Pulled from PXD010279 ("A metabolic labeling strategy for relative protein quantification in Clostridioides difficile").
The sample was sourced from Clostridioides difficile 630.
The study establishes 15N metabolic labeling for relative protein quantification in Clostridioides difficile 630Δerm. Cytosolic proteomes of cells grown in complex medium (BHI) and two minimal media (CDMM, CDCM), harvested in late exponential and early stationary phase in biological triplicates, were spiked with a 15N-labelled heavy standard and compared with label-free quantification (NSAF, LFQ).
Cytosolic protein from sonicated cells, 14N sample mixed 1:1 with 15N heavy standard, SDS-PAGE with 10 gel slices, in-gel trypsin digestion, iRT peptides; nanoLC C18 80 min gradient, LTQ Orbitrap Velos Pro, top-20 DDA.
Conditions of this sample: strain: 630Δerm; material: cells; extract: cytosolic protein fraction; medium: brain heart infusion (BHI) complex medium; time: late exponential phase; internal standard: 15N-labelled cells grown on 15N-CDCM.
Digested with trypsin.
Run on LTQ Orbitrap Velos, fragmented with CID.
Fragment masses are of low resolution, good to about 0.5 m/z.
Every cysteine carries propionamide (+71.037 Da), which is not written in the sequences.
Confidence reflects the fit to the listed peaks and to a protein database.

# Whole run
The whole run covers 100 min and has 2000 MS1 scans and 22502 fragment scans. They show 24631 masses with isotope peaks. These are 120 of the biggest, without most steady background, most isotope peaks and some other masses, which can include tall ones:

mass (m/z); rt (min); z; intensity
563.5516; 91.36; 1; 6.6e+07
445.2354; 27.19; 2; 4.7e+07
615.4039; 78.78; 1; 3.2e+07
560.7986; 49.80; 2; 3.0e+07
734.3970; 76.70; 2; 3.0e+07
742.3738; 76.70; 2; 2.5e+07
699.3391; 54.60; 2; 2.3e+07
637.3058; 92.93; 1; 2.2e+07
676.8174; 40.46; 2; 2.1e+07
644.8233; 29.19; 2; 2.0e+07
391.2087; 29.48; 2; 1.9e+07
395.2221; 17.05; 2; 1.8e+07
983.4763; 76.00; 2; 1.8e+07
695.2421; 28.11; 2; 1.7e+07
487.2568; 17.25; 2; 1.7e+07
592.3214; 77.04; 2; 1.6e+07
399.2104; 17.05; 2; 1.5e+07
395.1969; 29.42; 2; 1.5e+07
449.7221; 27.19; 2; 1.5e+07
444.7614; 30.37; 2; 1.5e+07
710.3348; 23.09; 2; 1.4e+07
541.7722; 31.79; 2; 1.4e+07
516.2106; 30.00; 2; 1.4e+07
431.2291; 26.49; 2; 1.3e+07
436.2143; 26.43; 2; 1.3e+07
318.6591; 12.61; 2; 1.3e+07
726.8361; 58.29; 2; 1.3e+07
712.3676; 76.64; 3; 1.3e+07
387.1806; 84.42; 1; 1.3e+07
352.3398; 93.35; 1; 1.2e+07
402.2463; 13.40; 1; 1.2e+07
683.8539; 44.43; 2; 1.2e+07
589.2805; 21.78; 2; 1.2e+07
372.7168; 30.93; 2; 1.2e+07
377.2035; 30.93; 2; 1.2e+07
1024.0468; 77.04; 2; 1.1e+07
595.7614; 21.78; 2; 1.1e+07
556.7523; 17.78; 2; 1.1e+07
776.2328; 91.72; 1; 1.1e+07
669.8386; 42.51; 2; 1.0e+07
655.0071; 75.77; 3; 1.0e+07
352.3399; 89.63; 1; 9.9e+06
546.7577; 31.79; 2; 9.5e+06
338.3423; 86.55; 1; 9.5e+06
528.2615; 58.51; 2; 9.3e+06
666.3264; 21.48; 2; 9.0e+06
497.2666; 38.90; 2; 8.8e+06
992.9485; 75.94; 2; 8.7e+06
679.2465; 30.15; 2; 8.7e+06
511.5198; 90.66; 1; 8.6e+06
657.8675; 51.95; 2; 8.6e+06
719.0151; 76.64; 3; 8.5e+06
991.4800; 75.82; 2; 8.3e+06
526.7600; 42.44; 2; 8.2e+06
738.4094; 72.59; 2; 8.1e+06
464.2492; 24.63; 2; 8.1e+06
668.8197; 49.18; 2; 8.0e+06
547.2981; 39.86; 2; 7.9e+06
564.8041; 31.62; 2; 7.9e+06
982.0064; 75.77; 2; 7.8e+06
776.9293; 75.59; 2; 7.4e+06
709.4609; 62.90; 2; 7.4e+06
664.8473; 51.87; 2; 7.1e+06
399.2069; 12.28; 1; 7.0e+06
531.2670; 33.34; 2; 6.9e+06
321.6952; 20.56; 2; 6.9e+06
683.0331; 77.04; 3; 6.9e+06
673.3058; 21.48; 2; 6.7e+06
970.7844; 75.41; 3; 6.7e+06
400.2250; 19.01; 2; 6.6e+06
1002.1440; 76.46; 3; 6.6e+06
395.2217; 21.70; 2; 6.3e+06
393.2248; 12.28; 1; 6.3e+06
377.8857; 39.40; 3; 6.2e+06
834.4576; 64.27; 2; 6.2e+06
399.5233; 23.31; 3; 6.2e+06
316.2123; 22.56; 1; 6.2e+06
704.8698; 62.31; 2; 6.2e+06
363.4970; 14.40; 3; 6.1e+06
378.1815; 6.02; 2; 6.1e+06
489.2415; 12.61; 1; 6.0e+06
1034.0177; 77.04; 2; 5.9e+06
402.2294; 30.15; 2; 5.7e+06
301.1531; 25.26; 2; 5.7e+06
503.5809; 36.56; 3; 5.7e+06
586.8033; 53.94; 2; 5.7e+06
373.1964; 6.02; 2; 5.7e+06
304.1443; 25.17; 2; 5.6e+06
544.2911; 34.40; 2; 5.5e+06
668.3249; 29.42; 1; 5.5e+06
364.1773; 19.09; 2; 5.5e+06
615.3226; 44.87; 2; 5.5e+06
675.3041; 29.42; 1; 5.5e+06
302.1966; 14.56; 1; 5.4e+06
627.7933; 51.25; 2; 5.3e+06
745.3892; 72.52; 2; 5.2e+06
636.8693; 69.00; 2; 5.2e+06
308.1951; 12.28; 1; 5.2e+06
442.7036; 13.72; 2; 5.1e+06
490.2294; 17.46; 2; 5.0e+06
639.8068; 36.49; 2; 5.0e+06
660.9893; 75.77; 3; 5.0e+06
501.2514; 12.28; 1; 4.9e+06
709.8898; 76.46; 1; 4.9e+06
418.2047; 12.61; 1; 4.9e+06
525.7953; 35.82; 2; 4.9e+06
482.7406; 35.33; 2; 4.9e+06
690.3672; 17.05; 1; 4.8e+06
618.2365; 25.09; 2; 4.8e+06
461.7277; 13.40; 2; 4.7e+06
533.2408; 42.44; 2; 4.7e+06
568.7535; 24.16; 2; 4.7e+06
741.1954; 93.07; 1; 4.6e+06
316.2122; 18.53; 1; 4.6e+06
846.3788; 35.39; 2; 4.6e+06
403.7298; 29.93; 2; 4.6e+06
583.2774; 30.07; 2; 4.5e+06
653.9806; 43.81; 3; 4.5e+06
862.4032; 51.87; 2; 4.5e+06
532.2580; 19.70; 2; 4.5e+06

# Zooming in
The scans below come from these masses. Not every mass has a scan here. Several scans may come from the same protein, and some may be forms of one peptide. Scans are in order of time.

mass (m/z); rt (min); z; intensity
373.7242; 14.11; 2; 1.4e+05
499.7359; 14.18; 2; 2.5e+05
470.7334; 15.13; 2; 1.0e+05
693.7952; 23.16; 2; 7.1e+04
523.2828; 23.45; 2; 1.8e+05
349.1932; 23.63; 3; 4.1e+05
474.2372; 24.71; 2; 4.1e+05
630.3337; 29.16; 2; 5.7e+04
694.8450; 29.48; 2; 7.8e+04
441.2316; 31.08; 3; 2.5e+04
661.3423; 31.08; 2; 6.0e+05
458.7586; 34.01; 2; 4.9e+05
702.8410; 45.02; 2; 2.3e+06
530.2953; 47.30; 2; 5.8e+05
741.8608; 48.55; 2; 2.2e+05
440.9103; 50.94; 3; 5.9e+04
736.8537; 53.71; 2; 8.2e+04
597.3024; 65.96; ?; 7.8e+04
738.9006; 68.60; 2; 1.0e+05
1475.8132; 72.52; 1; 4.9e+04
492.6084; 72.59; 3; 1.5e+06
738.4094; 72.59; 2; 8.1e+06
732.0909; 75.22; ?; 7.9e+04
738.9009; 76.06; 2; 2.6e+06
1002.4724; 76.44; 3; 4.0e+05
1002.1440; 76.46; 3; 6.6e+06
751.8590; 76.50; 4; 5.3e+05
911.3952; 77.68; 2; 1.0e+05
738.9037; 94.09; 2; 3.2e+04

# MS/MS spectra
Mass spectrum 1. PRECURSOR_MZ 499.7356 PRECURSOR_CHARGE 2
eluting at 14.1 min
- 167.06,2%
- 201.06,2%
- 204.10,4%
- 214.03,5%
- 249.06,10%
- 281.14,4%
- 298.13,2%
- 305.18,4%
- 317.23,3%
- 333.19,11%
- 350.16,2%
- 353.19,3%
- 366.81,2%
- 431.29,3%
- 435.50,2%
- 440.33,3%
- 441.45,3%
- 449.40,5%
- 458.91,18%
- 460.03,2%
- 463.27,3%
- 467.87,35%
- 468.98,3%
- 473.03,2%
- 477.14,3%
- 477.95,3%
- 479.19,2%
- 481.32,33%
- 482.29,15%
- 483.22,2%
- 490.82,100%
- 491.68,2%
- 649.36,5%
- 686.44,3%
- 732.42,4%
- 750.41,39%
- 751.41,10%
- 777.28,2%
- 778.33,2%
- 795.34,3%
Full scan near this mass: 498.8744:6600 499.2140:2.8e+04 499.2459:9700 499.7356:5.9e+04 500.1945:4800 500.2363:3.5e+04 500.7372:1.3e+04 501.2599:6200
Identified fragments: {"y2": 204.10, "y3": 317.23, "y4": 431.29, "y6": 649.36, "y7": 750.41, "y8^2+": 449.40, "b2": 249.06, "b3": 350.16, "b7": 795.34, "y7-H2O": 732.42, "b3-NH3": 333.19, "b7-H2O": 777.28, "precursor-H2O^2+": 490.82, "y7 iso1": 751.41}
Best match: TM(+15.99)TM(+15.99)ANLGK - high, 99%

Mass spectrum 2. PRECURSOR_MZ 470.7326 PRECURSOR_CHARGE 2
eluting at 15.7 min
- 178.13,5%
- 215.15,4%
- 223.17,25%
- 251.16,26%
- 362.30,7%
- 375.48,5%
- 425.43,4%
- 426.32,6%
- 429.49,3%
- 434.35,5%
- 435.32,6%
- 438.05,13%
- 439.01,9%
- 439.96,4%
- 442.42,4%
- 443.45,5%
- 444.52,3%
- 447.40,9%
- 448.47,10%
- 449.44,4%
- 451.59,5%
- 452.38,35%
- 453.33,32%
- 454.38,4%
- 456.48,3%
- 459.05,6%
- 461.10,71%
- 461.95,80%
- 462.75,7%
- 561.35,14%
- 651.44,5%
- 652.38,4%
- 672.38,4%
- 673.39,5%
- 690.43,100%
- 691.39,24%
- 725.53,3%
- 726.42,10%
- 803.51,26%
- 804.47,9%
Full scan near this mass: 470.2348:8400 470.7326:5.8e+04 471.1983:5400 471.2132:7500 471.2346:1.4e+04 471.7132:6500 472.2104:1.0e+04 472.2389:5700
Identified fragments: {"y4": 447.40, "y5": 561.35, "y6": 690.43, "y7": 803.51, "b2": 251.16, "b6": 652.38, "y6-H2O": 672.38, "y6-NH3": 673.39, "b3-H2O": 362.30, "a2": 223.17, "precursor-H2O^2+": 461.95, "y6 iso1": 691.39, "y7 iso1": 804.47}
Best match: HIENSANR - high, 99%

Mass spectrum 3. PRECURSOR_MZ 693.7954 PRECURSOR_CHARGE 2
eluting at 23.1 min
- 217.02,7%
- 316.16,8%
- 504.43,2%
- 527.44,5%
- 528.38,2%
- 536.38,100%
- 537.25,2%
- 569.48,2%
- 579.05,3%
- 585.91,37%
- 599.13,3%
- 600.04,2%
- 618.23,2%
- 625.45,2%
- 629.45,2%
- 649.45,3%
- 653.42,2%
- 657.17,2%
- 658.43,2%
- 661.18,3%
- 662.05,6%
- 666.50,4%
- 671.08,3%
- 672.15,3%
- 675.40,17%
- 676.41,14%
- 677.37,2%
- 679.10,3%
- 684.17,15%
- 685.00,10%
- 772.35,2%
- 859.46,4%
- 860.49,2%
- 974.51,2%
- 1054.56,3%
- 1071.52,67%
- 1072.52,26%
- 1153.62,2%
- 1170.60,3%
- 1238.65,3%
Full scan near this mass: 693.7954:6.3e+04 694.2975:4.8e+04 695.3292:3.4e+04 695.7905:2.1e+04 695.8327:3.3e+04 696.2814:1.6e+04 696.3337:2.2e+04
Identified fragments: {"y5": 625.45, "y6": 772.35, "y7": 859.46, "y8": 974.51, "y9": 1071.52, "y9^2+": 536.38, "y10": 1170.60, "y10^2+": 585.91, "b2": 217.02, "b3": 316.16, "y9-NH3": 1054.56, "y7 iso1": 860.49, "y9 iso1": 1072.52}
Best match: SEVPDSM(+15.99)YNNSK - high, 99%

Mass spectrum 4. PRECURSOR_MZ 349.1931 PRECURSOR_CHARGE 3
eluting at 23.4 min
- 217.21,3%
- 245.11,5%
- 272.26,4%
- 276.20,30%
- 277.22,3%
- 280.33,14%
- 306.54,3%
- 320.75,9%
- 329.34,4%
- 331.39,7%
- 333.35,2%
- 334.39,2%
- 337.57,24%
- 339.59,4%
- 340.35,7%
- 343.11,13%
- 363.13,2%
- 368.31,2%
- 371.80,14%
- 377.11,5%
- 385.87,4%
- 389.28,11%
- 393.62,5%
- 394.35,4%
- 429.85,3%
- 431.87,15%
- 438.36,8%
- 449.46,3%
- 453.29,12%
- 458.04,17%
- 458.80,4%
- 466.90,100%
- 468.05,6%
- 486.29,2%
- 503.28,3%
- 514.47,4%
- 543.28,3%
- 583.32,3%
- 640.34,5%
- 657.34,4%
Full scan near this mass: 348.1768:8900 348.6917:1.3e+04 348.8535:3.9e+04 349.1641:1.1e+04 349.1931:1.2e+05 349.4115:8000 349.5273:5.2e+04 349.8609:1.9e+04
Identified fragments: {"y2": 276.20, "y3": 389.28, "y4": 503.28, "y7^2+": 438.36, "y8^2+": 466.90, "b5": 543.28, "b5^2+": 272.26, "b6": 657.34, "b6^2+": 329.34, "b7^2+": 385.87, "y8-H2O^2+": 458.04}
Best match: LGKEDNLTR - high, 99%

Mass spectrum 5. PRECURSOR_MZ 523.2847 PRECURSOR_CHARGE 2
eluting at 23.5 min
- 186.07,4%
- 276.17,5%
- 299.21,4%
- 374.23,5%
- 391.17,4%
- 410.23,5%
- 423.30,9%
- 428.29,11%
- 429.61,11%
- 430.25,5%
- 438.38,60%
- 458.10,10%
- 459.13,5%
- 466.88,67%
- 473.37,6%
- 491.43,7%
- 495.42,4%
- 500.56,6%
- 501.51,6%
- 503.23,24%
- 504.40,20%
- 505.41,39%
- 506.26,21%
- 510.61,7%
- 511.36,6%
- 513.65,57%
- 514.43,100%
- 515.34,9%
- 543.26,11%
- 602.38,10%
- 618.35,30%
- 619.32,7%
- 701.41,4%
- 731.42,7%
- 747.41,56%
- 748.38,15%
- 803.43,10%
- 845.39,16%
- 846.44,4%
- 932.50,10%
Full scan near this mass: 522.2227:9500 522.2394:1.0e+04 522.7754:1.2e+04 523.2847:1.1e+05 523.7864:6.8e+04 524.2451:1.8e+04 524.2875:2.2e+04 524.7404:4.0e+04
Same neutral mass as scan 4, at another charge and at about the same time. The peaks in common include that scan's b5, y2, y4, y7^2+ and y8^2+.
Identified fragments: {"y2": 276.17, "y4": 503.23, "y5": 618.35, "y6": 747.41, "y6^2+": 374.23, "y7^2+": 438.38, "y8": 932.50, "y8^2+": 466.88, "b3": 299.21, "b4": 428.29, "b5": 543.26, "b4-H2O": 410.23, "precursor-H2O^2+": 514.43, "y5 iso1": 619.32, "y6 iso1": 748.38}
Best match: LGKEDNLTR - high, 99%

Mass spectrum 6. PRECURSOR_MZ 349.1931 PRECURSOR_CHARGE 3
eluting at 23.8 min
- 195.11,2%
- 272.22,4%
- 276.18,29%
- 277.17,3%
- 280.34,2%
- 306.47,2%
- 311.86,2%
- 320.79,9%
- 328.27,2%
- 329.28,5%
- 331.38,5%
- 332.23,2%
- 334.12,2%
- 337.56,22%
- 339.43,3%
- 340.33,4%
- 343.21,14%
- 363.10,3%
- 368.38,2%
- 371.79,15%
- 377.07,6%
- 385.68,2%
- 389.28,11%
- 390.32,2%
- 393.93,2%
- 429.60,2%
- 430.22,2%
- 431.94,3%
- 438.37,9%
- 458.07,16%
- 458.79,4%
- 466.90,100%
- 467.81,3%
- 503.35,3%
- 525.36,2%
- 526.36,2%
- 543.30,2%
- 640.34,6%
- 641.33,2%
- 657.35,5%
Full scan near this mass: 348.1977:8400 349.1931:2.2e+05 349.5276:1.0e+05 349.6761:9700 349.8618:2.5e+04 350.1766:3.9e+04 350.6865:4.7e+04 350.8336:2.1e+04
The same precursor as scan 4 and at about the same time. Shared peaks include scan 4's b6, b6^2+, b7^2+, y2, y3, y4, y7^2+ and y8^2+.
Identified fragments: {"y2": 276.18, "y3": 389.28, "y3^2+": 195.11, "y4": 503.35, "y7^2+": 438.37, "y8^2+": 466.90, "b5": 543.30, "b5^2+": 272.22, "b6": 657.35, "b6^2+": 329.28, "b7^2+": 385.68, "b6-NH3": 640.34, "precursor-H2O^3+": 343.21, "y3 iso1": 390.32, "b6-NH3 iso1": 641.33}
Best match: LGKEDNLTR - fairly high, 95%

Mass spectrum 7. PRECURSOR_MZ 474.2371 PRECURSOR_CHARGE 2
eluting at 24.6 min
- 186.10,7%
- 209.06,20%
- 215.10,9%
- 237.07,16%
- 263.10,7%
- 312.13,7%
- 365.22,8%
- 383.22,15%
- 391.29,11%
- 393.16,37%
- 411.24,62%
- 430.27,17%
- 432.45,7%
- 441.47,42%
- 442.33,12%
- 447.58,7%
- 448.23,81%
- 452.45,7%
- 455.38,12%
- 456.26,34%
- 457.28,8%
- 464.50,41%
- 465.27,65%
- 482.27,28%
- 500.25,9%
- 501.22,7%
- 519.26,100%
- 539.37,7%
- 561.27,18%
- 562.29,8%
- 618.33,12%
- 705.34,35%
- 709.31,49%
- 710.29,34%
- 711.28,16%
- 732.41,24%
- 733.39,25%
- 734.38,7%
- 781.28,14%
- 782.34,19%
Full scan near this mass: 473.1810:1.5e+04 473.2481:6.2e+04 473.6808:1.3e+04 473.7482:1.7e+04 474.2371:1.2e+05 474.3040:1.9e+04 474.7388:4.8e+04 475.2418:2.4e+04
Identified fragments: {"y2": 263.10, "y3": 391.29, "y4": 448.23, "y5": 519.26, "y6": 618.33, "y7": 705.34, "b5": 500.25, "y4-H2O": 430.27, "b3-H2O": 312.13, "b4-H2O": 411.24, "b5-H2O": 482.27, "b6-H2O": 539.37, "b8-H2O": 782.34, "a2": 215.10, "precursor-H2O^2+": 465.27}
Best match: ELSVAGKDE - high, 99%

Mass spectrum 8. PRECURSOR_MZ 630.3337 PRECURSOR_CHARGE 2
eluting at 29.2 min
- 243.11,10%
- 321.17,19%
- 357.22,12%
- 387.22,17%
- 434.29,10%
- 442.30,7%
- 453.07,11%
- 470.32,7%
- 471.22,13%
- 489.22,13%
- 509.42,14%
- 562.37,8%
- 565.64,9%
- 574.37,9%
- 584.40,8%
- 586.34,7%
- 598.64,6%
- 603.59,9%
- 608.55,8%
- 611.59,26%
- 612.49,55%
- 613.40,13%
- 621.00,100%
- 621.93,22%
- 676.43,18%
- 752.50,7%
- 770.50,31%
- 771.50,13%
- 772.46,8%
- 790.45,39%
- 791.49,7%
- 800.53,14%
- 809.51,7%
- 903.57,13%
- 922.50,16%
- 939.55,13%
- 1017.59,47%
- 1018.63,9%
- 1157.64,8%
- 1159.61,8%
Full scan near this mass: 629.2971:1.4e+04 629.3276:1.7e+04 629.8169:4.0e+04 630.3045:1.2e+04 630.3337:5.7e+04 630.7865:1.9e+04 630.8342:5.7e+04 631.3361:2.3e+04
Identified fragments: {"y3": 321.17, "y4": 434.29, "y5": 562.37, "y6": 676.43, "y7": 790.45, "y8": 903.57, "y9": 1017.59, "y9^2+": 509.42, "b2": 243.11, "b3": 357.22, "b4": 470.32, "b5": 584.40, "b8": 939.55, "b7-NH3": 809.51, "b8-NH3": 922.50, "a4": 442.30, "precursor-H2O^2+": 621.00, "y7 iso1": 791.49, "y9 iso1": 1018.63}
Best match: IENLNNQISSK - high, 99%

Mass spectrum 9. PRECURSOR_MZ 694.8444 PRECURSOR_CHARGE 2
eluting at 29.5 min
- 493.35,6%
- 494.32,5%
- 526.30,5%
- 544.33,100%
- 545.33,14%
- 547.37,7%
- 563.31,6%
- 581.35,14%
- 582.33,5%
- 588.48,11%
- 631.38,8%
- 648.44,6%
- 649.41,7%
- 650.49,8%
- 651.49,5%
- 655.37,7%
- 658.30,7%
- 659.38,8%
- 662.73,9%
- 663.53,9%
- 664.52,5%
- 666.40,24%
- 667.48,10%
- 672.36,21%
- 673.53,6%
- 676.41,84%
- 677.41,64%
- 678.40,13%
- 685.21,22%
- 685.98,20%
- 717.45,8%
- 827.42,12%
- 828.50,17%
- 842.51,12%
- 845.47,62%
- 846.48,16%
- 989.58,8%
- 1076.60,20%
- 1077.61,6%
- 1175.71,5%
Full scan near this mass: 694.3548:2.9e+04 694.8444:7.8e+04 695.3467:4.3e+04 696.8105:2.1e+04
Identified fragments: {"y5": 544.33, "y6": 672.36, "y8": 842.51, "y9": 989.58, "y10": 1076.60, "y11": 1175.71, "y11^2+": 588.48, "b5": 547.37, "b7": 717.45, "b8": 845.47, "y5-H2O": 526.30, "y6-NH3": 655.37, "b8-H2O": 827.42, "b8-NH3": 828.50, "y5 iso1": 545.33, "y6 iso1": 673.53, "b8 iso1": 846.48, "y10 iso1": 1077.61}
Best match: VNVSM(+15.99)GLQPGQDK - high, 99%

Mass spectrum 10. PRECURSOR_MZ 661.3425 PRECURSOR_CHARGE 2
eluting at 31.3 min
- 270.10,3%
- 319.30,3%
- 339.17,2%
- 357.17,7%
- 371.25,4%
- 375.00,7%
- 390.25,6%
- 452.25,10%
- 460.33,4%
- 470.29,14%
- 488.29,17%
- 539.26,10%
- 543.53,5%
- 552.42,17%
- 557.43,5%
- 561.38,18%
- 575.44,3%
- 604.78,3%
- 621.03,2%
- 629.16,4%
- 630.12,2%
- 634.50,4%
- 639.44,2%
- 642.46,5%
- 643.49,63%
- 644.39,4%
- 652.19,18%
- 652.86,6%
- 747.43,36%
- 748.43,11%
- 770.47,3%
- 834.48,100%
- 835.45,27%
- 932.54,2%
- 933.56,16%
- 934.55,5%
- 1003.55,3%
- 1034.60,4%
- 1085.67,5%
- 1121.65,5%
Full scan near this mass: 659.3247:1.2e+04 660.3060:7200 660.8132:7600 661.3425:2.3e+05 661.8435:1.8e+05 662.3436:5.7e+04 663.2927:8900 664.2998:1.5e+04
Identified fragments: {"y3": 319.30, "y4": 390.25, "y7": 747.43, "y8": 834.48, "y9": 933.56, "y10": 1034.60, "y11": 1121.65, "y11^2+": 561.38, "y12^2+": 604.78, "b5": 488.29, "b6": 575.44, "b9": 932.54, "b10": 1003.55, "y11-H2O^2+": 552.42, "b3-H2O": 270.10, "b4-H2O": 371.25, "b5-H2O": 470.29, "b6-H2O": 557.43, "a5": 460.33, "precursor-H2O^2+": 652.19, "y7 iso1": 748.43, "y8 iso1": 835.45, "y9 iso1": 934.55}
Best match: ISSTVSPM(+15.99)IASGR - high, 99%

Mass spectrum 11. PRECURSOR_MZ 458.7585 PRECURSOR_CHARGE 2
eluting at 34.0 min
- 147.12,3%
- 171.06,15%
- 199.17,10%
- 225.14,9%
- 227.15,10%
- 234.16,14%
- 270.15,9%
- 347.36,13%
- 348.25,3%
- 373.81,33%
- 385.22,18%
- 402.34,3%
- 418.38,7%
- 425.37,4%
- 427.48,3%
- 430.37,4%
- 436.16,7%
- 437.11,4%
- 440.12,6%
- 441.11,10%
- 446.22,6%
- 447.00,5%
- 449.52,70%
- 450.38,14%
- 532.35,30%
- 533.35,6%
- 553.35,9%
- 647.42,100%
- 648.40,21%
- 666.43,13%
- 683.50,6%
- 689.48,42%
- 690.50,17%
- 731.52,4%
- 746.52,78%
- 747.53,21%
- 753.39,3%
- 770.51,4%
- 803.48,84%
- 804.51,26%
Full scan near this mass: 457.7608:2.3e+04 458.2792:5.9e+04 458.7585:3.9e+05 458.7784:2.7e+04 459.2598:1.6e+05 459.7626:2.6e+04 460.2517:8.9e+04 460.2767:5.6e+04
Identified fragments: {"y1": 147.12, "y2": 234.16, "y3": 347.36, "y4": 418.38, "y5": 532.35, "y6": 647.42, "y7": 746.52, "y7^2+": 373.81, "y8": 803.48, "y8^2+": 402.34, "b2": 171.06, "b3": 270.15, "b4": 385.22, "b7": 683.50, "b8": 770.51, "b6-NH3": 553.35, "b7-NH3": 666.43, "b8-NH3": 753.39, "precursor-H2O^2+": 449.52, "y5 iso1": 533.35, "y6 iso1": 648.40, "y7 iso1": 747.53, "y8 iso1": 804.51}
Best match: LGVDNALSK - high, 99%

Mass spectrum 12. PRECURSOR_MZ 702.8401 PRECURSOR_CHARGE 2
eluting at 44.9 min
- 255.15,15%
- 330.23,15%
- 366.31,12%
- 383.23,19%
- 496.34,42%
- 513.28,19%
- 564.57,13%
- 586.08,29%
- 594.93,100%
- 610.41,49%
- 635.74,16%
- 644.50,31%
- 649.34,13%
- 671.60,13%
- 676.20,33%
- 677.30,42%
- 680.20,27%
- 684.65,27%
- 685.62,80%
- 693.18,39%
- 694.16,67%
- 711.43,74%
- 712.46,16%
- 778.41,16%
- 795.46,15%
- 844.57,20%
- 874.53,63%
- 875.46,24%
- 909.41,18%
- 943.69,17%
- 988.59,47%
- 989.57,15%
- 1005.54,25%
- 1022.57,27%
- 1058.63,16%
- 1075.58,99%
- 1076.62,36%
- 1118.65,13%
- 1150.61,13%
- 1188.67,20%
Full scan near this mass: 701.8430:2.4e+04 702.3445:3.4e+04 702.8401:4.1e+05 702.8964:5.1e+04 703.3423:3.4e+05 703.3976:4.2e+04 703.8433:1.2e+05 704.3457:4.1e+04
Identified fragments: {"y2": 255.15, "y3": 383.23, "y4": 496.34, "y5": 610.41, "y6": 711.43, "y7": 874.53, "y8": 988.59, "y9": 1075.58, "y10": 1188.67, "y10^2+": 594.93, "b3": 330.23, "b7": 795.46, "b8": 909.41, "b9": 1022.57, "b10": 1150.61, "b11^2+": 644.50, "y3-NH3": 366.31, "y9-NH3": 1058.63, "y10-H2O^2+": 586.08, "b5-H2O": 513.28, "b6-NH3": 677.30, "b7-NH3": 778.41, "b9-NH3": 1005.54, "precursor-H2O^2+": 694.16, "y6 iso1": 712.46, "y7 iso1": 875.46, "y8 iso1": 989.57, "y9 iso1": 1076.62}
Best match: SEISNYTNIQHV - high, 99%

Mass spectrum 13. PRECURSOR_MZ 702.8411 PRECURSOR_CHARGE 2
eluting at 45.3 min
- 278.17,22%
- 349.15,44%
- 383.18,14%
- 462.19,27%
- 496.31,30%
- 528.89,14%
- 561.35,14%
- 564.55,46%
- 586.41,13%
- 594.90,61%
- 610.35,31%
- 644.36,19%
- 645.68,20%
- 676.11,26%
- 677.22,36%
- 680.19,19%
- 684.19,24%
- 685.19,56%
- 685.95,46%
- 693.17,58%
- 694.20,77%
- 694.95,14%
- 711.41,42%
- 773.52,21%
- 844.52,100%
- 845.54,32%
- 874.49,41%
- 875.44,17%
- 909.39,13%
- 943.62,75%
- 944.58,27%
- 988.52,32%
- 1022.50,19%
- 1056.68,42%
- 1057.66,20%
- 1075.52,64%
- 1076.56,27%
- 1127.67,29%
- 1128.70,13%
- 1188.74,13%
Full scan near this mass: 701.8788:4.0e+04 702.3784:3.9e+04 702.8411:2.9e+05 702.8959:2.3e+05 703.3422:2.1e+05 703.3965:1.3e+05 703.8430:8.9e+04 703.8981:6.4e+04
The same precursor as scan 12 and at about the same time. Shared peaks include that scan's y4, y5, y6, y7, y8, y9, y10 and y10^2+.
Identified fragments: {"y3": 383.18, "y4": 496.31, "y5": 610.35, "y6": 711.41, "y7": 874.49, "y8": 988.52, "y9": 1075.52, "y10": 1188.74, "y10^2+": 594.90, "b8": 909.39, "b9": 1022.50, "b11^2+": 644.36, "precursor-H2O^2+": 694.20, "y7 iso1": 875.44, "y9 iso1": 1076.56}
Best match: SEISNYTNIQHV - high, 99%

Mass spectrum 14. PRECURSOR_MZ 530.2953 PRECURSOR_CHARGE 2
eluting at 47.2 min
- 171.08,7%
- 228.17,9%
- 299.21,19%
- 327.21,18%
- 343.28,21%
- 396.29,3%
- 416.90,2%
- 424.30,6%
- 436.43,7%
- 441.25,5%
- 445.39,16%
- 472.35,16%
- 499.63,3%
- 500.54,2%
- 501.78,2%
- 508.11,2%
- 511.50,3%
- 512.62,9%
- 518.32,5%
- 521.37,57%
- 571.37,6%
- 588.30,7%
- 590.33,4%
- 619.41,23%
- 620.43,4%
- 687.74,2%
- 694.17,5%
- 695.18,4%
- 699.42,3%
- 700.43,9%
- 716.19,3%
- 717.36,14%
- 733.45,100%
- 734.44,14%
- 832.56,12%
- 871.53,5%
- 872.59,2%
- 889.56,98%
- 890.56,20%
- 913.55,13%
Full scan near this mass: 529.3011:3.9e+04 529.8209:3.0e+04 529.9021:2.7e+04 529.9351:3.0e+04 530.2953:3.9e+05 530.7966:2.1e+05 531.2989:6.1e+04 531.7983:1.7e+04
Identified fragments: {"y3": 343.28, "y4": 472.35, "y5": 619.41, "y6": 733.45, "y7": 832.56, "y7^2+": 416.90, "y8": 889.56, "y8^2+": 445.39, "b2": 171.08, "b3": 228.17, "b4": 327.21, "b5": 441.25, "b6": 588.30, "b7": 717.36, "b9": 913.55, "y8-H2O": 871.53, "b5-NH3": 424.30, "b6-NH3": 571.37, "b7-H2O": 699.42, "b7-NH3": 700.43, "a4": 299.21, "precursor-H2O^2+": 521.37, "y5 iso1": 620.43, "y6 iso1": 734.44, "y8 iso1": 890.56}
Best match: GIGVNFEPVK - high, 99%

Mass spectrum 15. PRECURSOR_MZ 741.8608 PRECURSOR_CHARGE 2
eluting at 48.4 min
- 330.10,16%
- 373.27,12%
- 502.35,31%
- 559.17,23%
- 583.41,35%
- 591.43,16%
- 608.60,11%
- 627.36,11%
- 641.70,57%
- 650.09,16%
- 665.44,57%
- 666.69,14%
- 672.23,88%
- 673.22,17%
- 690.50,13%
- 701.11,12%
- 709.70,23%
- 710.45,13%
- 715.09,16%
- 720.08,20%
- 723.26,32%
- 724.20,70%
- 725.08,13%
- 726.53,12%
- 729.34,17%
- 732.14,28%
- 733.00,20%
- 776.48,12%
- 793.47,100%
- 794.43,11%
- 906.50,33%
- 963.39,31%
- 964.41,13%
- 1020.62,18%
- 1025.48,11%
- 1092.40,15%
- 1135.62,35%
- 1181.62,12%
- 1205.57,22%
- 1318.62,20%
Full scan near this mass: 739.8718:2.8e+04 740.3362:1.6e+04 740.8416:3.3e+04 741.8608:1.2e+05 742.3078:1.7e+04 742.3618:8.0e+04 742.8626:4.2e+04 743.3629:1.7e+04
Identified fragments: {"y3": 373.27, "y4": 502.35, "y5": 665.44, "y6": 793.47, "y7": 906.50, "y8": 1020.62, "y9": 1135.62, "y10^2+": 641.70, "y6-NH3": 776.48, "b3-H2O": 330.10, "b5-H2O": 559.17, "b6-H2O": 672.23, "b8-H2O": 963.39, "b9-H2O": 1092.40, "b10-H2O": 1205.57, "b11-H2O": 1318.62, "b6-H2O iso1": 673.22, "y6 iso1": 794.43}
Best match: EAM(+15.99)DNIQYEIIK - high, 99%

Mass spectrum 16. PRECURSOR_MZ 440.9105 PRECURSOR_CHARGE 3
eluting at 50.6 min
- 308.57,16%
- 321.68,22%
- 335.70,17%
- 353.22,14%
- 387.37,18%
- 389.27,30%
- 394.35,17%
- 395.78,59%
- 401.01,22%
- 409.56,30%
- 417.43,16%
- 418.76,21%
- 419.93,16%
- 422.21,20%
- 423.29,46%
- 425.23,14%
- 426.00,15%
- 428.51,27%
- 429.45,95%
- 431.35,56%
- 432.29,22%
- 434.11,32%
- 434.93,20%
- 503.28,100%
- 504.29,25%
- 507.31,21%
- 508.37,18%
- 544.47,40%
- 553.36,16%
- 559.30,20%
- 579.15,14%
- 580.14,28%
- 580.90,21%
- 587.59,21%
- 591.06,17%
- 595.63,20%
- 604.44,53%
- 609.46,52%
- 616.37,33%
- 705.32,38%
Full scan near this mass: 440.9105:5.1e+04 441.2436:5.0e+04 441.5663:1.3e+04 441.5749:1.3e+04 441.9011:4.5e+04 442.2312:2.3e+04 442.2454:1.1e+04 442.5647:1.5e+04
Identified fragments: {"y3": 389.27, "y4": 503.28, "y5": 616.37, "y10^2+": 604.44, "b6": 705.32, "b6^2+": 353.22, "y7^2+ or b7^2+": 409.56}
Best match: IKDFSNINLEK - high, 99%

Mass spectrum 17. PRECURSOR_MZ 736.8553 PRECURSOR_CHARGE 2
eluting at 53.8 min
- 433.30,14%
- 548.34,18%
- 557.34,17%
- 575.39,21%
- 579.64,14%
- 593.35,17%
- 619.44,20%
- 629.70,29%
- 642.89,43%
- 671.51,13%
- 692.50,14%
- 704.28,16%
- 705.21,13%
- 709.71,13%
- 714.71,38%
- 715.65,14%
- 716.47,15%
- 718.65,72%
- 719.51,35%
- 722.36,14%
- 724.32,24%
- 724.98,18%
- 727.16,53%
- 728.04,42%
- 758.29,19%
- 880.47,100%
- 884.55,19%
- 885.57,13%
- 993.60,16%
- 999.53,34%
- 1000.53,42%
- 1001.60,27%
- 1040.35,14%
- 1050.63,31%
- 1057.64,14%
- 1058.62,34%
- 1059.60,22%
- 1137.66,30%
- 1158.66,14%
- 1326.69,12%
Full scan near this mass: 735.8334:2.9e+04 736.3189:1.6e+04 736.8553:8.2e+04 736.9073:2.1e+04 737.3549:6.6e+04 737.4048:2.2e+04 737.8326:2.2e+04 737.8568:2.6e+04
Identified fragments: {"y4": 433.30, "y5": 548.34, "y6": 619.44, "y8": 880.47, "y9": 993.60, "y10": 1050.63, "y11": 1137.66, "y12^2+": 642.89, "b6": 593.35, "b13": 1326.69, "y7-NH3": 716.47, "b6-H2O": 575.39, "b7-H2O": 722.36}
Best match: STFSGIFNADSAQK - high, 99%

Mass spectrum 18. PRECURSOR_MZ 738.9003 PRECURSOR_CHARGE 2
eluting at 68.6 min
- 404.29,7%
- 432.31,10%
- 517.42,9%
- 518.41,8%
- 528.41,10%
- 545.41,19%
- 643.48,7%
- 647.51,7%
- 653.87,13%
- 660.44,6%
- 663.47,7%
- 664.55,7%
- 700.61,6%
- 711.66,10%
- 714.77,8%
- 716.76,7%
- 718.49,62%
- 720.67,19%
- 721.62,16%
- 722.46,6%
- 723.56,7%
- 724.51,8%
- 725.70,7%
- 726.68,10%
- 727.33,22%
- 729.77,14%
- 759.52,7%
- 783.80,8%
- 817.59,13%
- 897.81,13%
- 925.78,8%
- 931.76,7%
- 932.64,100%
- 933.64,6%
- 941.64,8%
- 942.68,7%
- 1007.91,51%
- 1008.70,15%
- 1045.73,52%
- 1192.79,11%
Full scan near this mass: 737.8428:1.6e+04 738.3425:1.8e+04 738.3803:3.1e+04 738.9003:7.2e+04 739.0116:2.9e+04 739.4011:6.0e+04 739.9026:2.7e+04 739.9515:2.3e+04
Identified fragments: {"y4": 518.41, "y6": 718.49, "y7": 817.59, "y8": 932.64, "y9": 1045.73, "y10": 1192.79, "y11^2+": 653.87, "b4": 432.31, "b5": 545.41, "b6": 660.44, "b7": 759.52, "y6-H2O": 700.61, "b5-NH3": 528.41, "b6-NH3": 643.48, "b9-H2O": 941.64, "a4": 404.29, "a5": 517.42, "precursor-H2O^2+": 729.77, "y8 iso1": 933.64}
Best match: VANFLN(+0.98)VSLEELK - high, 99%

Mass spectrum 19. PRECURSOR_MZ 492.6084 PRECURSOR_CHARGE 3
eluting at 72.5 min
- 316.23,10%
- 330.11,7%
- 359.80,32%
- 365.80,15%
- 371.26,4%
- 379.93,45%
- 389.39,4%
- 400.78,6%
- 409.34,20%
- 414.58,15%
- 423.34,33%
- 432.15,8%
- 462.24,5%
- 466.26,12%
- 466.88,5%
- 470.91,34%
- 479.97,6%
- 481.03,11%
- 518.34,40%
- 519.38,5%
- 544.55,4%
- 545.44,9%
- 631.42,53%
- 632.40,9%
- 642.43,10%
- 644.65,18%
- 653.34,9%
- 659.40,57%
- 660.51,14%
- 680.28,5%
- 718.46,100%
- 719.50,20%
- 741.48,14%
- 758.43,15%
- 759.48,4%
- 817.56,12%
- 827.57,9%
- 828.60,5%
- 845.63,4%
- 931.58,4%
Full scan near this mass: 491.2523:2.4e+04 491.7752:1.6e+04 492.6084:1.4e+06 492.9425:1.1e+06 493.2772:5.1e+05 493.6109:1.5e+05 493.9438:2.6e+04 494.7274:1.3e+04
Compared with scan 18, this peptide measures about 0.98 Da lighter. The peaks in common include that scan's b4, b5, y4, y6 and y7.
Identified fragments: {"y3": 389.39, "y4": 518.34, "y5": 631.42, "y5^2+": 316.23, "y6": 718.46, "y6^2+": 359.80, "y7": 817.56, "y7^2+": 409.34, "y8": 931.58, "y8^2+": 466.26, "y11^2+": 653.34, "b4": 432.15, "b5": 545.44, "b6": 659.40, "b7": 758.43, "b7^2+": 379.93, "b8": 845.63, "b8^2+": 423.34, "b9^2+": 479.97, "b10^2+": 544.55, "b7-NH3": 741.48, "b9-H2O^2+": 470.91, "y4 iso1": 519.38, "y5 iso1": 632.40, "b6 iso1": 660.51, "y6 iso1": 719.50, "b7 iso1": 759.48}
Best match: VANFLNVSLEELK - high, 99%

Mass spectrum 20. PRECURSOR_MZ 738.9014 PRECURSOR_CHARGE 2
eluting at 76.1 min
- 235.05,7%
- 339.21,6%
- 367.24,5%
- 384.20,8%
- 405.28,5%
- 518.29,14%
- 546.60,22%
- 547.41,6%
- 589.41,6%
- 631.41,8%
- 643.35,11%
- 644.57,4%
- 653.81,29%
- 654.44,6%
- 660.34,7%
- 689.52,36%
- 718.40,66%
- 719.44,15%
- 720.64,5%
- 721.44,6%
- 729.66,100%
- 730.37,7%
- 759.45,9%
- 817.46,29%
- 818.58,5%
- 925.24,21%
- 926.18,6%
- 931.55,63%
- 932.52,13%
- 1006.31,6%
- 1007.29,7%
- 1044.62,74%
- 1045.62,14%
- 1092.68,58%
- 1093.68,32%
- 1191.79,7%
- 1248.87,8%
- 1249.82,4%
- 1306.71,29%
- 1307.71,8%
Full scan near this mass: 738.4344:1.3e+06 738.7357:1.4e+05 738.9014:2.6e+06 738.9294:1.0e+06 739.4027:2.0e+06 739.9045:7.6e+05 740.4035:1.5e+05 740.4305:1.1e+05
Same precursor as scan 18, but 8 min later. A modification may sit on another residue here, which would move the fragments between the two sites. Shared peaks include scan 18's b6, b7, y4, y6, y7 and y11^2+.
Identified fragments: {"y4": 518.29, "y5": 631.41, "y6": 718.40, "y7": 817.46, "y8": 931.55, "y9": 1044.62, "y10": 1191.79, "y11": 1306.71, "y11^2+": 653.81, "y12^2+": 689.52, "b6": 660.34, "b7": 759.45, "b6-NH3": 643.35, "a4": 405.28, "precursor-H2O^2+": 729.66, "y6 iso1": 719.44, "y7 iso1": 818.58, "y8 iso1": 932.52, "y9 iso1": 1045.62, "y11 iso1": 1307.71}
Best match: VAN(+0.98)FLNVSLEELK - high, 98%

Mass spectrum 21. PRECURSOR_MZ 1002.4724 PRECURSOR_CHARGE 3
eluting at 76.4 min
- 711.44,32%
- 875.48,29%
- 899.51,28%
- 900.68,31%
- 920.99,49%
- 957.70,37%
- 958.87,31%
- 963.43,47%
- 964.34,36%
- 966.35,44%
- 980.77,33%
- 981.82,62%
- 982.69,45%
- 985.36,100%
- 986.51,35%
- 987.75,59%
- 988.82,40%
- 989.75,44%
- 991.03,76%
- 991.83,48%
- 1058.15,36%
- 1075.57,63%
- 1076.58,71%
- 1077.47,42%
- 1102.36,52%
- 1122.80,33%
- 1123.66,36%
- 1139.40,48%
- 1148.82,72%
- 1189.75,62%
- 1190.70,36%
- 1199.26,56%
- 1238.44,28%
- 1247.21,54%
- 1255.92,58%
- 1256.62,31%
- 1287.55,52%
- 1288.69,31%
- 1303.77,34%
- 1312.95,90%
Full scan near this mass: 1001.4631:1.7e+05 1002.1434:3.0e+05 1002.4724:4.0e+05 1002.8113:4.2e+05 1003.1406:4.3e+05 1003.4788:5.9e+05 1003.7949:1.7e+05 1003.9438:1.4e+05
Identified fragments: {"y6": 711.44, "y8": 989.75, "y9": 1076.58, "y10": 1189.75, "b10": 1123.66, "b22^2+": 1255.92, "y9 iso1": 1077.47, "y10 iso1": 1190.70}
Best match: DIHDLSVDDLYTVNSEISN(+0.98)YTNIQHV - very low, 20% / DIHDLSVDDLYTVNSEISNYTN(+0.98)IQHV - very low, 20% / DIHDLSVDDLYTVN(+0.98)SEISNYTNIQHV - very low, 10% / something unlisted - low, 50%
Same sequence; the site is what is uncertain.

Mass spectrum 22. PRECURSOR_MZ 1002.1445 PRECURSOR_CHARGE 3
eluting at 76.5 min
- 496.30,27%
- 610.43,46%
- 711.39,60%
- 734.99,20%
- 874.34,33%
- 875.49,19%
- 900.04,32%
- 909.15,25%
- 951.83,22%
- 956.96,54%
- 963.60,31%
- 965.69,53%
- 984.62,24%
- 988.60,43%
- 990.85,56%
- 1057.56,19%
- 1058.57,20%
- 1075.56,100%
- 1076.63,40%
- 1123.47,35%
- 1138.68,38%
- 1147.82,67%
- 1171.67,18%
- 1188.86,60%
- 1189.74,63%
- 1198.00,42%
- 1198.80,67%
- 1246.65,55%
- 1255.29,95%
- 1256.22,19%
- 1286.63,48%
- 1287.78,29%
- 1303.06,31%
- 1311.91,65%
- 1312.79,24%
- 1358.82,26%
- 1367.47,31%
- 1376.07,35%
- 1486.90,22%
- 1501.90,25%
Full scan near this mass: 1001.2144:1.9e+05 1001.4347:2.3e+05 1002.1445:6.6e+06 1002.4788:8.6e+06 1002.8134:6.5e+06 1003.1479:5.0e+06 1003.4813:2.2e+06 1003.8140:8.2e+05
Compared with scan 13, the neutral mass is about 1599.74 Da heavier. Shared peaks include that scan's y4, y5, y6, y7, y8, y9 and y10.
Identified fragments: {"y4": 496.30, "y5": 610.43, "y6": 711.39, "y7": 874.34, "y8": 988.60, "y9": 1075.56, "y10": 1188.86, "b10": 1123.47, "b11": 1286.63, "b13": 1486.90, "b16^2+": 909.15, "b17^2+": 965.69, "b20^2+": 1147.82, "b21^2+": 1198.00, "b22^2+": 1255.29, "b23^2+": 1311.91, "b24^2+": 1376.07, "y9-NH3": 1058.57, "y10-NH3": 1171.67, "b13-H2O^2+": 734.99, "b20-H2O^2+": 1138.68, "y7 iso1": 875.49, "y9 iso1": 1076.63, "b11 iso1": 1287.78}
Best match: DIHDLSVDDLYTVNSEISNYTNIQHV - fairly high, 90%

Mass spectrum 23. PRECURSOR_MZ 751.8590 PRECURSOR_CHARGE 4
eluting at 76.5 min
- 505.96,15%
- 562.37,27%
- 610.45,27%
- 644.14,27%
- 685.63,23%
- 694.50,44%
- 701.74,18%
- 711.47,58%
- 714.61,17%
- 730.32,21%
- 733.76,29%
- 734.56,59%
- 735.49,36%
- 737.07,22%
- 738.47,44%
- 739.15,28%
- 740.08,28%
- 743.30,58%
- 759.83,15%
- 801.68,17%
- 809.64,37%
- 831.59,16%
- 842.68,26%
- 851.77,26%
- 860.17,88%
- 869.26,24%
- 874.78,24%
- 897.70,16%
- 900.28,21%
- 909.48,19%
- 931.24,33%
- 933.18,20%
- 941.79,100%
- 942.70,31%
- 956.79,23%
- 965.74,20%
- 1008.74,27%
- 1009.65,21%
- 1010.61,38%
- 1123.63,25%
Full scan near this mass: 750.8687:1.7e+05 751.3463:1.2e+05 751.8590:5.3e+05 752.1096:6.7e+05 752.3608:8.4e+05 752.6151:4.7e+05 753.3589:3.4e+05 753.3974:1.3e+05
Same neutral mass as scan 22, in a different charge state and at about the same time. Recurring here: scan 22's b10, b17^2+, y5 and y6.
Identified fragments: {"y5": 610.45, "y6": 711.47, "y13^2+": 759.83, "y14^2+": 809.64, "y15^2+": 860.17, "y16^2+": 941.79, "b9": 1010.61, "b9^2+": 505.96, "b10": 1123.63, "b10^2+": 562.37, "b11^2+": 644.14, "b12^2+": 694.50, "b17^2+": 965.74, "b17-H2O^2+": 956.79}
Best match: DIHDLSVDDLYTVNSEISNYTNIQHV - fairly high, 90%

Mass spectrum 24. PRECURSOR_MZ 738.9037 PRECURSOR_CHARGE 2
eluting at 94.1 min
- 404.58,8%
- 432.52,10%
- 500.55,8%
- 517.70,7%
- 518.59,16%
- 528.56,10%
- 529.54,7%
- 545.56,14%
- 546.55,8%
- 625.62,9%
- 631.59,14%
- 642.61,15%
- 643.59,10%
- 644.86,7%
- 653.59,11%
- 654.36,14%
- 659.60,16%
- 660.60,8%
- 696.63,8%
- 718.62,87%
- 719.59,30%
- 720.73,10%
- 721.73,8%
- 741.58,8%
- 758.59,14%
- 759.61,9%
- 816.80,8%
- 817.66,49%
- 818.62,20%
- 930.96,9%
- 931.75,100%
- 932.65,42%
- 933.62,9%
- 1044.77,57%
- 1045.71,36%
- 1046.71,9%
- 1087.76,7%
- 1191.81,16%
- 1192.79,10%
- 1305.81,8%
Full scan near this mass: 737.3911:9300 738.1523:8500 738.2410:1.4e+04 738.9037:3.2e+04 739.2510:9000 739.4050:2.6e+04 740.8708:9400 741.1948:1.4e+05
Identified fragments: {"y4": 518.59, "y5": 631.59, "y6": 718.62, "y7": 817.66, "y8": 931.75, "y9": 1044.77, "y10": 1191.81, "y11": 1305.81, "y11^2+": 653.59, "b4": 432.52, "b5": 545.56, "b6": 659.60, "b7": 758.59, "b10": 1087.76, "y4-H2O": 500.55, "b5-NH3": 528.56, "b6-NH3": 642.61, "b7-NH3": 741.58, "a5": 517.70, "b6 iso1": 660.60, "y6 iso1": 719.59, "b7 iso1": 759.61, "y7 iso1": 818.62, "y8 iso1": 932.65, "y9 iso1": 1045.71, "y10 iso1": 1192.79}
Best match: VANFLNVSLEELK isolated at M+1 - medium, 80% / VANFLN(+0.98)VSLEELK - very low, 5% / something unlisted - very low, 15%
Either deamidation, or the instrument picked a heavier isotope.

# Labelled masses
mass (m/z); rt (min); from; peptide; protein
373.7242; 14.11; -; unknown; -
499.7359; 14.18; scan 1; TM(+15.99)TM(+15.99)ANLGK; Iron-dependent hydrogenase (Q18A87)
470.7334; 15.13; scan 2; HIENSANR; Oxidative stress glutamate synthase (Q18A21)
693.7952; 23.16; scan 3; SEVPDSM(+15.99)YNNSK; TPR repeat-containing protein (Q18BV6)
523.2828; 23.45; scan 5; LGKEDNLTR; Iron-dependent hydrogenase (Q18A87)
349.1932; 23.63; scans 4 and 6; LGKEDNLTR; Iron-dependent hydrogenase (Q18A87)
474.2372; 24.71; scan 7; ELSVAGKDE; Modulator of DNA gyrase, peptidase U62 (Q183U8)
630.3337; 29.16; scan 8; IENLNNQISSK; TPR repeat-containing protein (Q18BV6)
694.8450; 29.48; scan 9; VNVSM(+15.99)GLQPGQDK; Iron-dependent hydrogenase (Q18A87)
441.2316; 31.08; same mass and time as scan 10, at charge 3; ISSTVSPM(+15.99)IASGR; Iron-dependent hydrogenase (Q18A87)
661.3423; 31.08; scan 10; ISSTVSPM(+15.99)IASGR; Iron-dependent hydrogenase (Q18A87)
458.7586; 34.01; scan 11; LGVDNALSK; Modulator of DNA gyrase, peptidase U62 (Q183U8)
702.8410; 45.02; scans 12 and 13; SEISNYTNIQHV; Oxidative stress glutamate synthase (Q18A21)
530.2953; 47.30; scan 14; GIGVNFEPVK; Iron-dependent hydrogenase (Q18A87)
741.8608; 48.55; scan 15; EAM(+15.99)DNIQYEIIK; Iron-dependent hydrogenase (Q18A87)
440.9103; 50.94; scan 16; IKDFSNINLEK; Iron-dependent hydrogenase (Q18A87)
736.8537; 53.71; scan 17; STFSGIFNADSAQK; Modulator of DNA gyrase, peptidase U62 (Q183U8)
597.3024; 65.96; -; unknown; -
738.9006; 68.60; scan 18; VANFLN(+0.98)VSLEELK; Oxidative stress glutamate synthase (Q18A21)
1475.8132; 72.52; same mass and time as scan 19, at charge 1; VANFLNVSLEELK; Oxidative stress glutamate synthase (Q18A21)
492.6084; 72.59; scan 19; VANFLNVSLEELK; Oxidative stress glutamate synthase (Q18A21)
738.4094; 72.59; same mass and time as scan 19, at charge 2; VANFLNVSLEELK; Oxidative stress glutamate synthase (Q18A21)
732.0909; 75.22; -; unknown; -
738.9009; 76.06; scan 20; VAN(+0.98)FLNVSLEELK; Oxidative stress glutamate synthase (Q18A21)
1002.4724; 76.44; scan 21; DIHDLSVDDLYTVNSEISN(+0.98)YTNIQHV (only a guess); Oxidative stress glutamate synthase (Q18A21), if the peptide is right
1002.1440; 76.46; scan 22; DIHDLSVDDLYTVNSEISNYTNIQHV; Oxidative stress glutamate synthase (Q18A21)
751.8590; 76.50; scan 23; DIHDLSVDDLYTVNSEISNYTNIQHV; Oxidative stress glutamate synthase (Q18A21)
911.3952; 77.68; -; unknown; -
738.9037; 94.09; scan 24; VANFLNVSLEELK isolated at M+1 (uncertain); Oxidative stress glutamate synthase (Q18A21)

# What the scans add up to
- Scans 1, 4, 5, 6, 9, 10, 14, 15 and 16: 7 peptides of Iron-dependent hydrogenase (CD630_08930, Q18A87). These scans cover residues 22-42, 63-75, 308-320, 409-418, 428-436 and 486-496 of its 496 residues.
- Scans 2, 12, 13, 18, 19, 20, 22, 23 and 24: 4 peptides of Oxidative stress glutamate synthase (CD630_08280, Q18A21). These scans cover residues 425-445 and 455-480 of its 480 residues. Scan 21 may belong here too.
- Scans 3 and 8: 2 peptides of TPR repeat-containing protein (CD630_14380, Q18BV6). These scans cover residues 278-288 and 433-444 of its 452 residues.
- Scans 7, 11 and 17: 3 peptides of Modulator of DNA gyrase, peptidase U62 (CD630_28660, Q183U8). These scans cover residues 209-217, 242-255 and 441-449 of its 449 residues.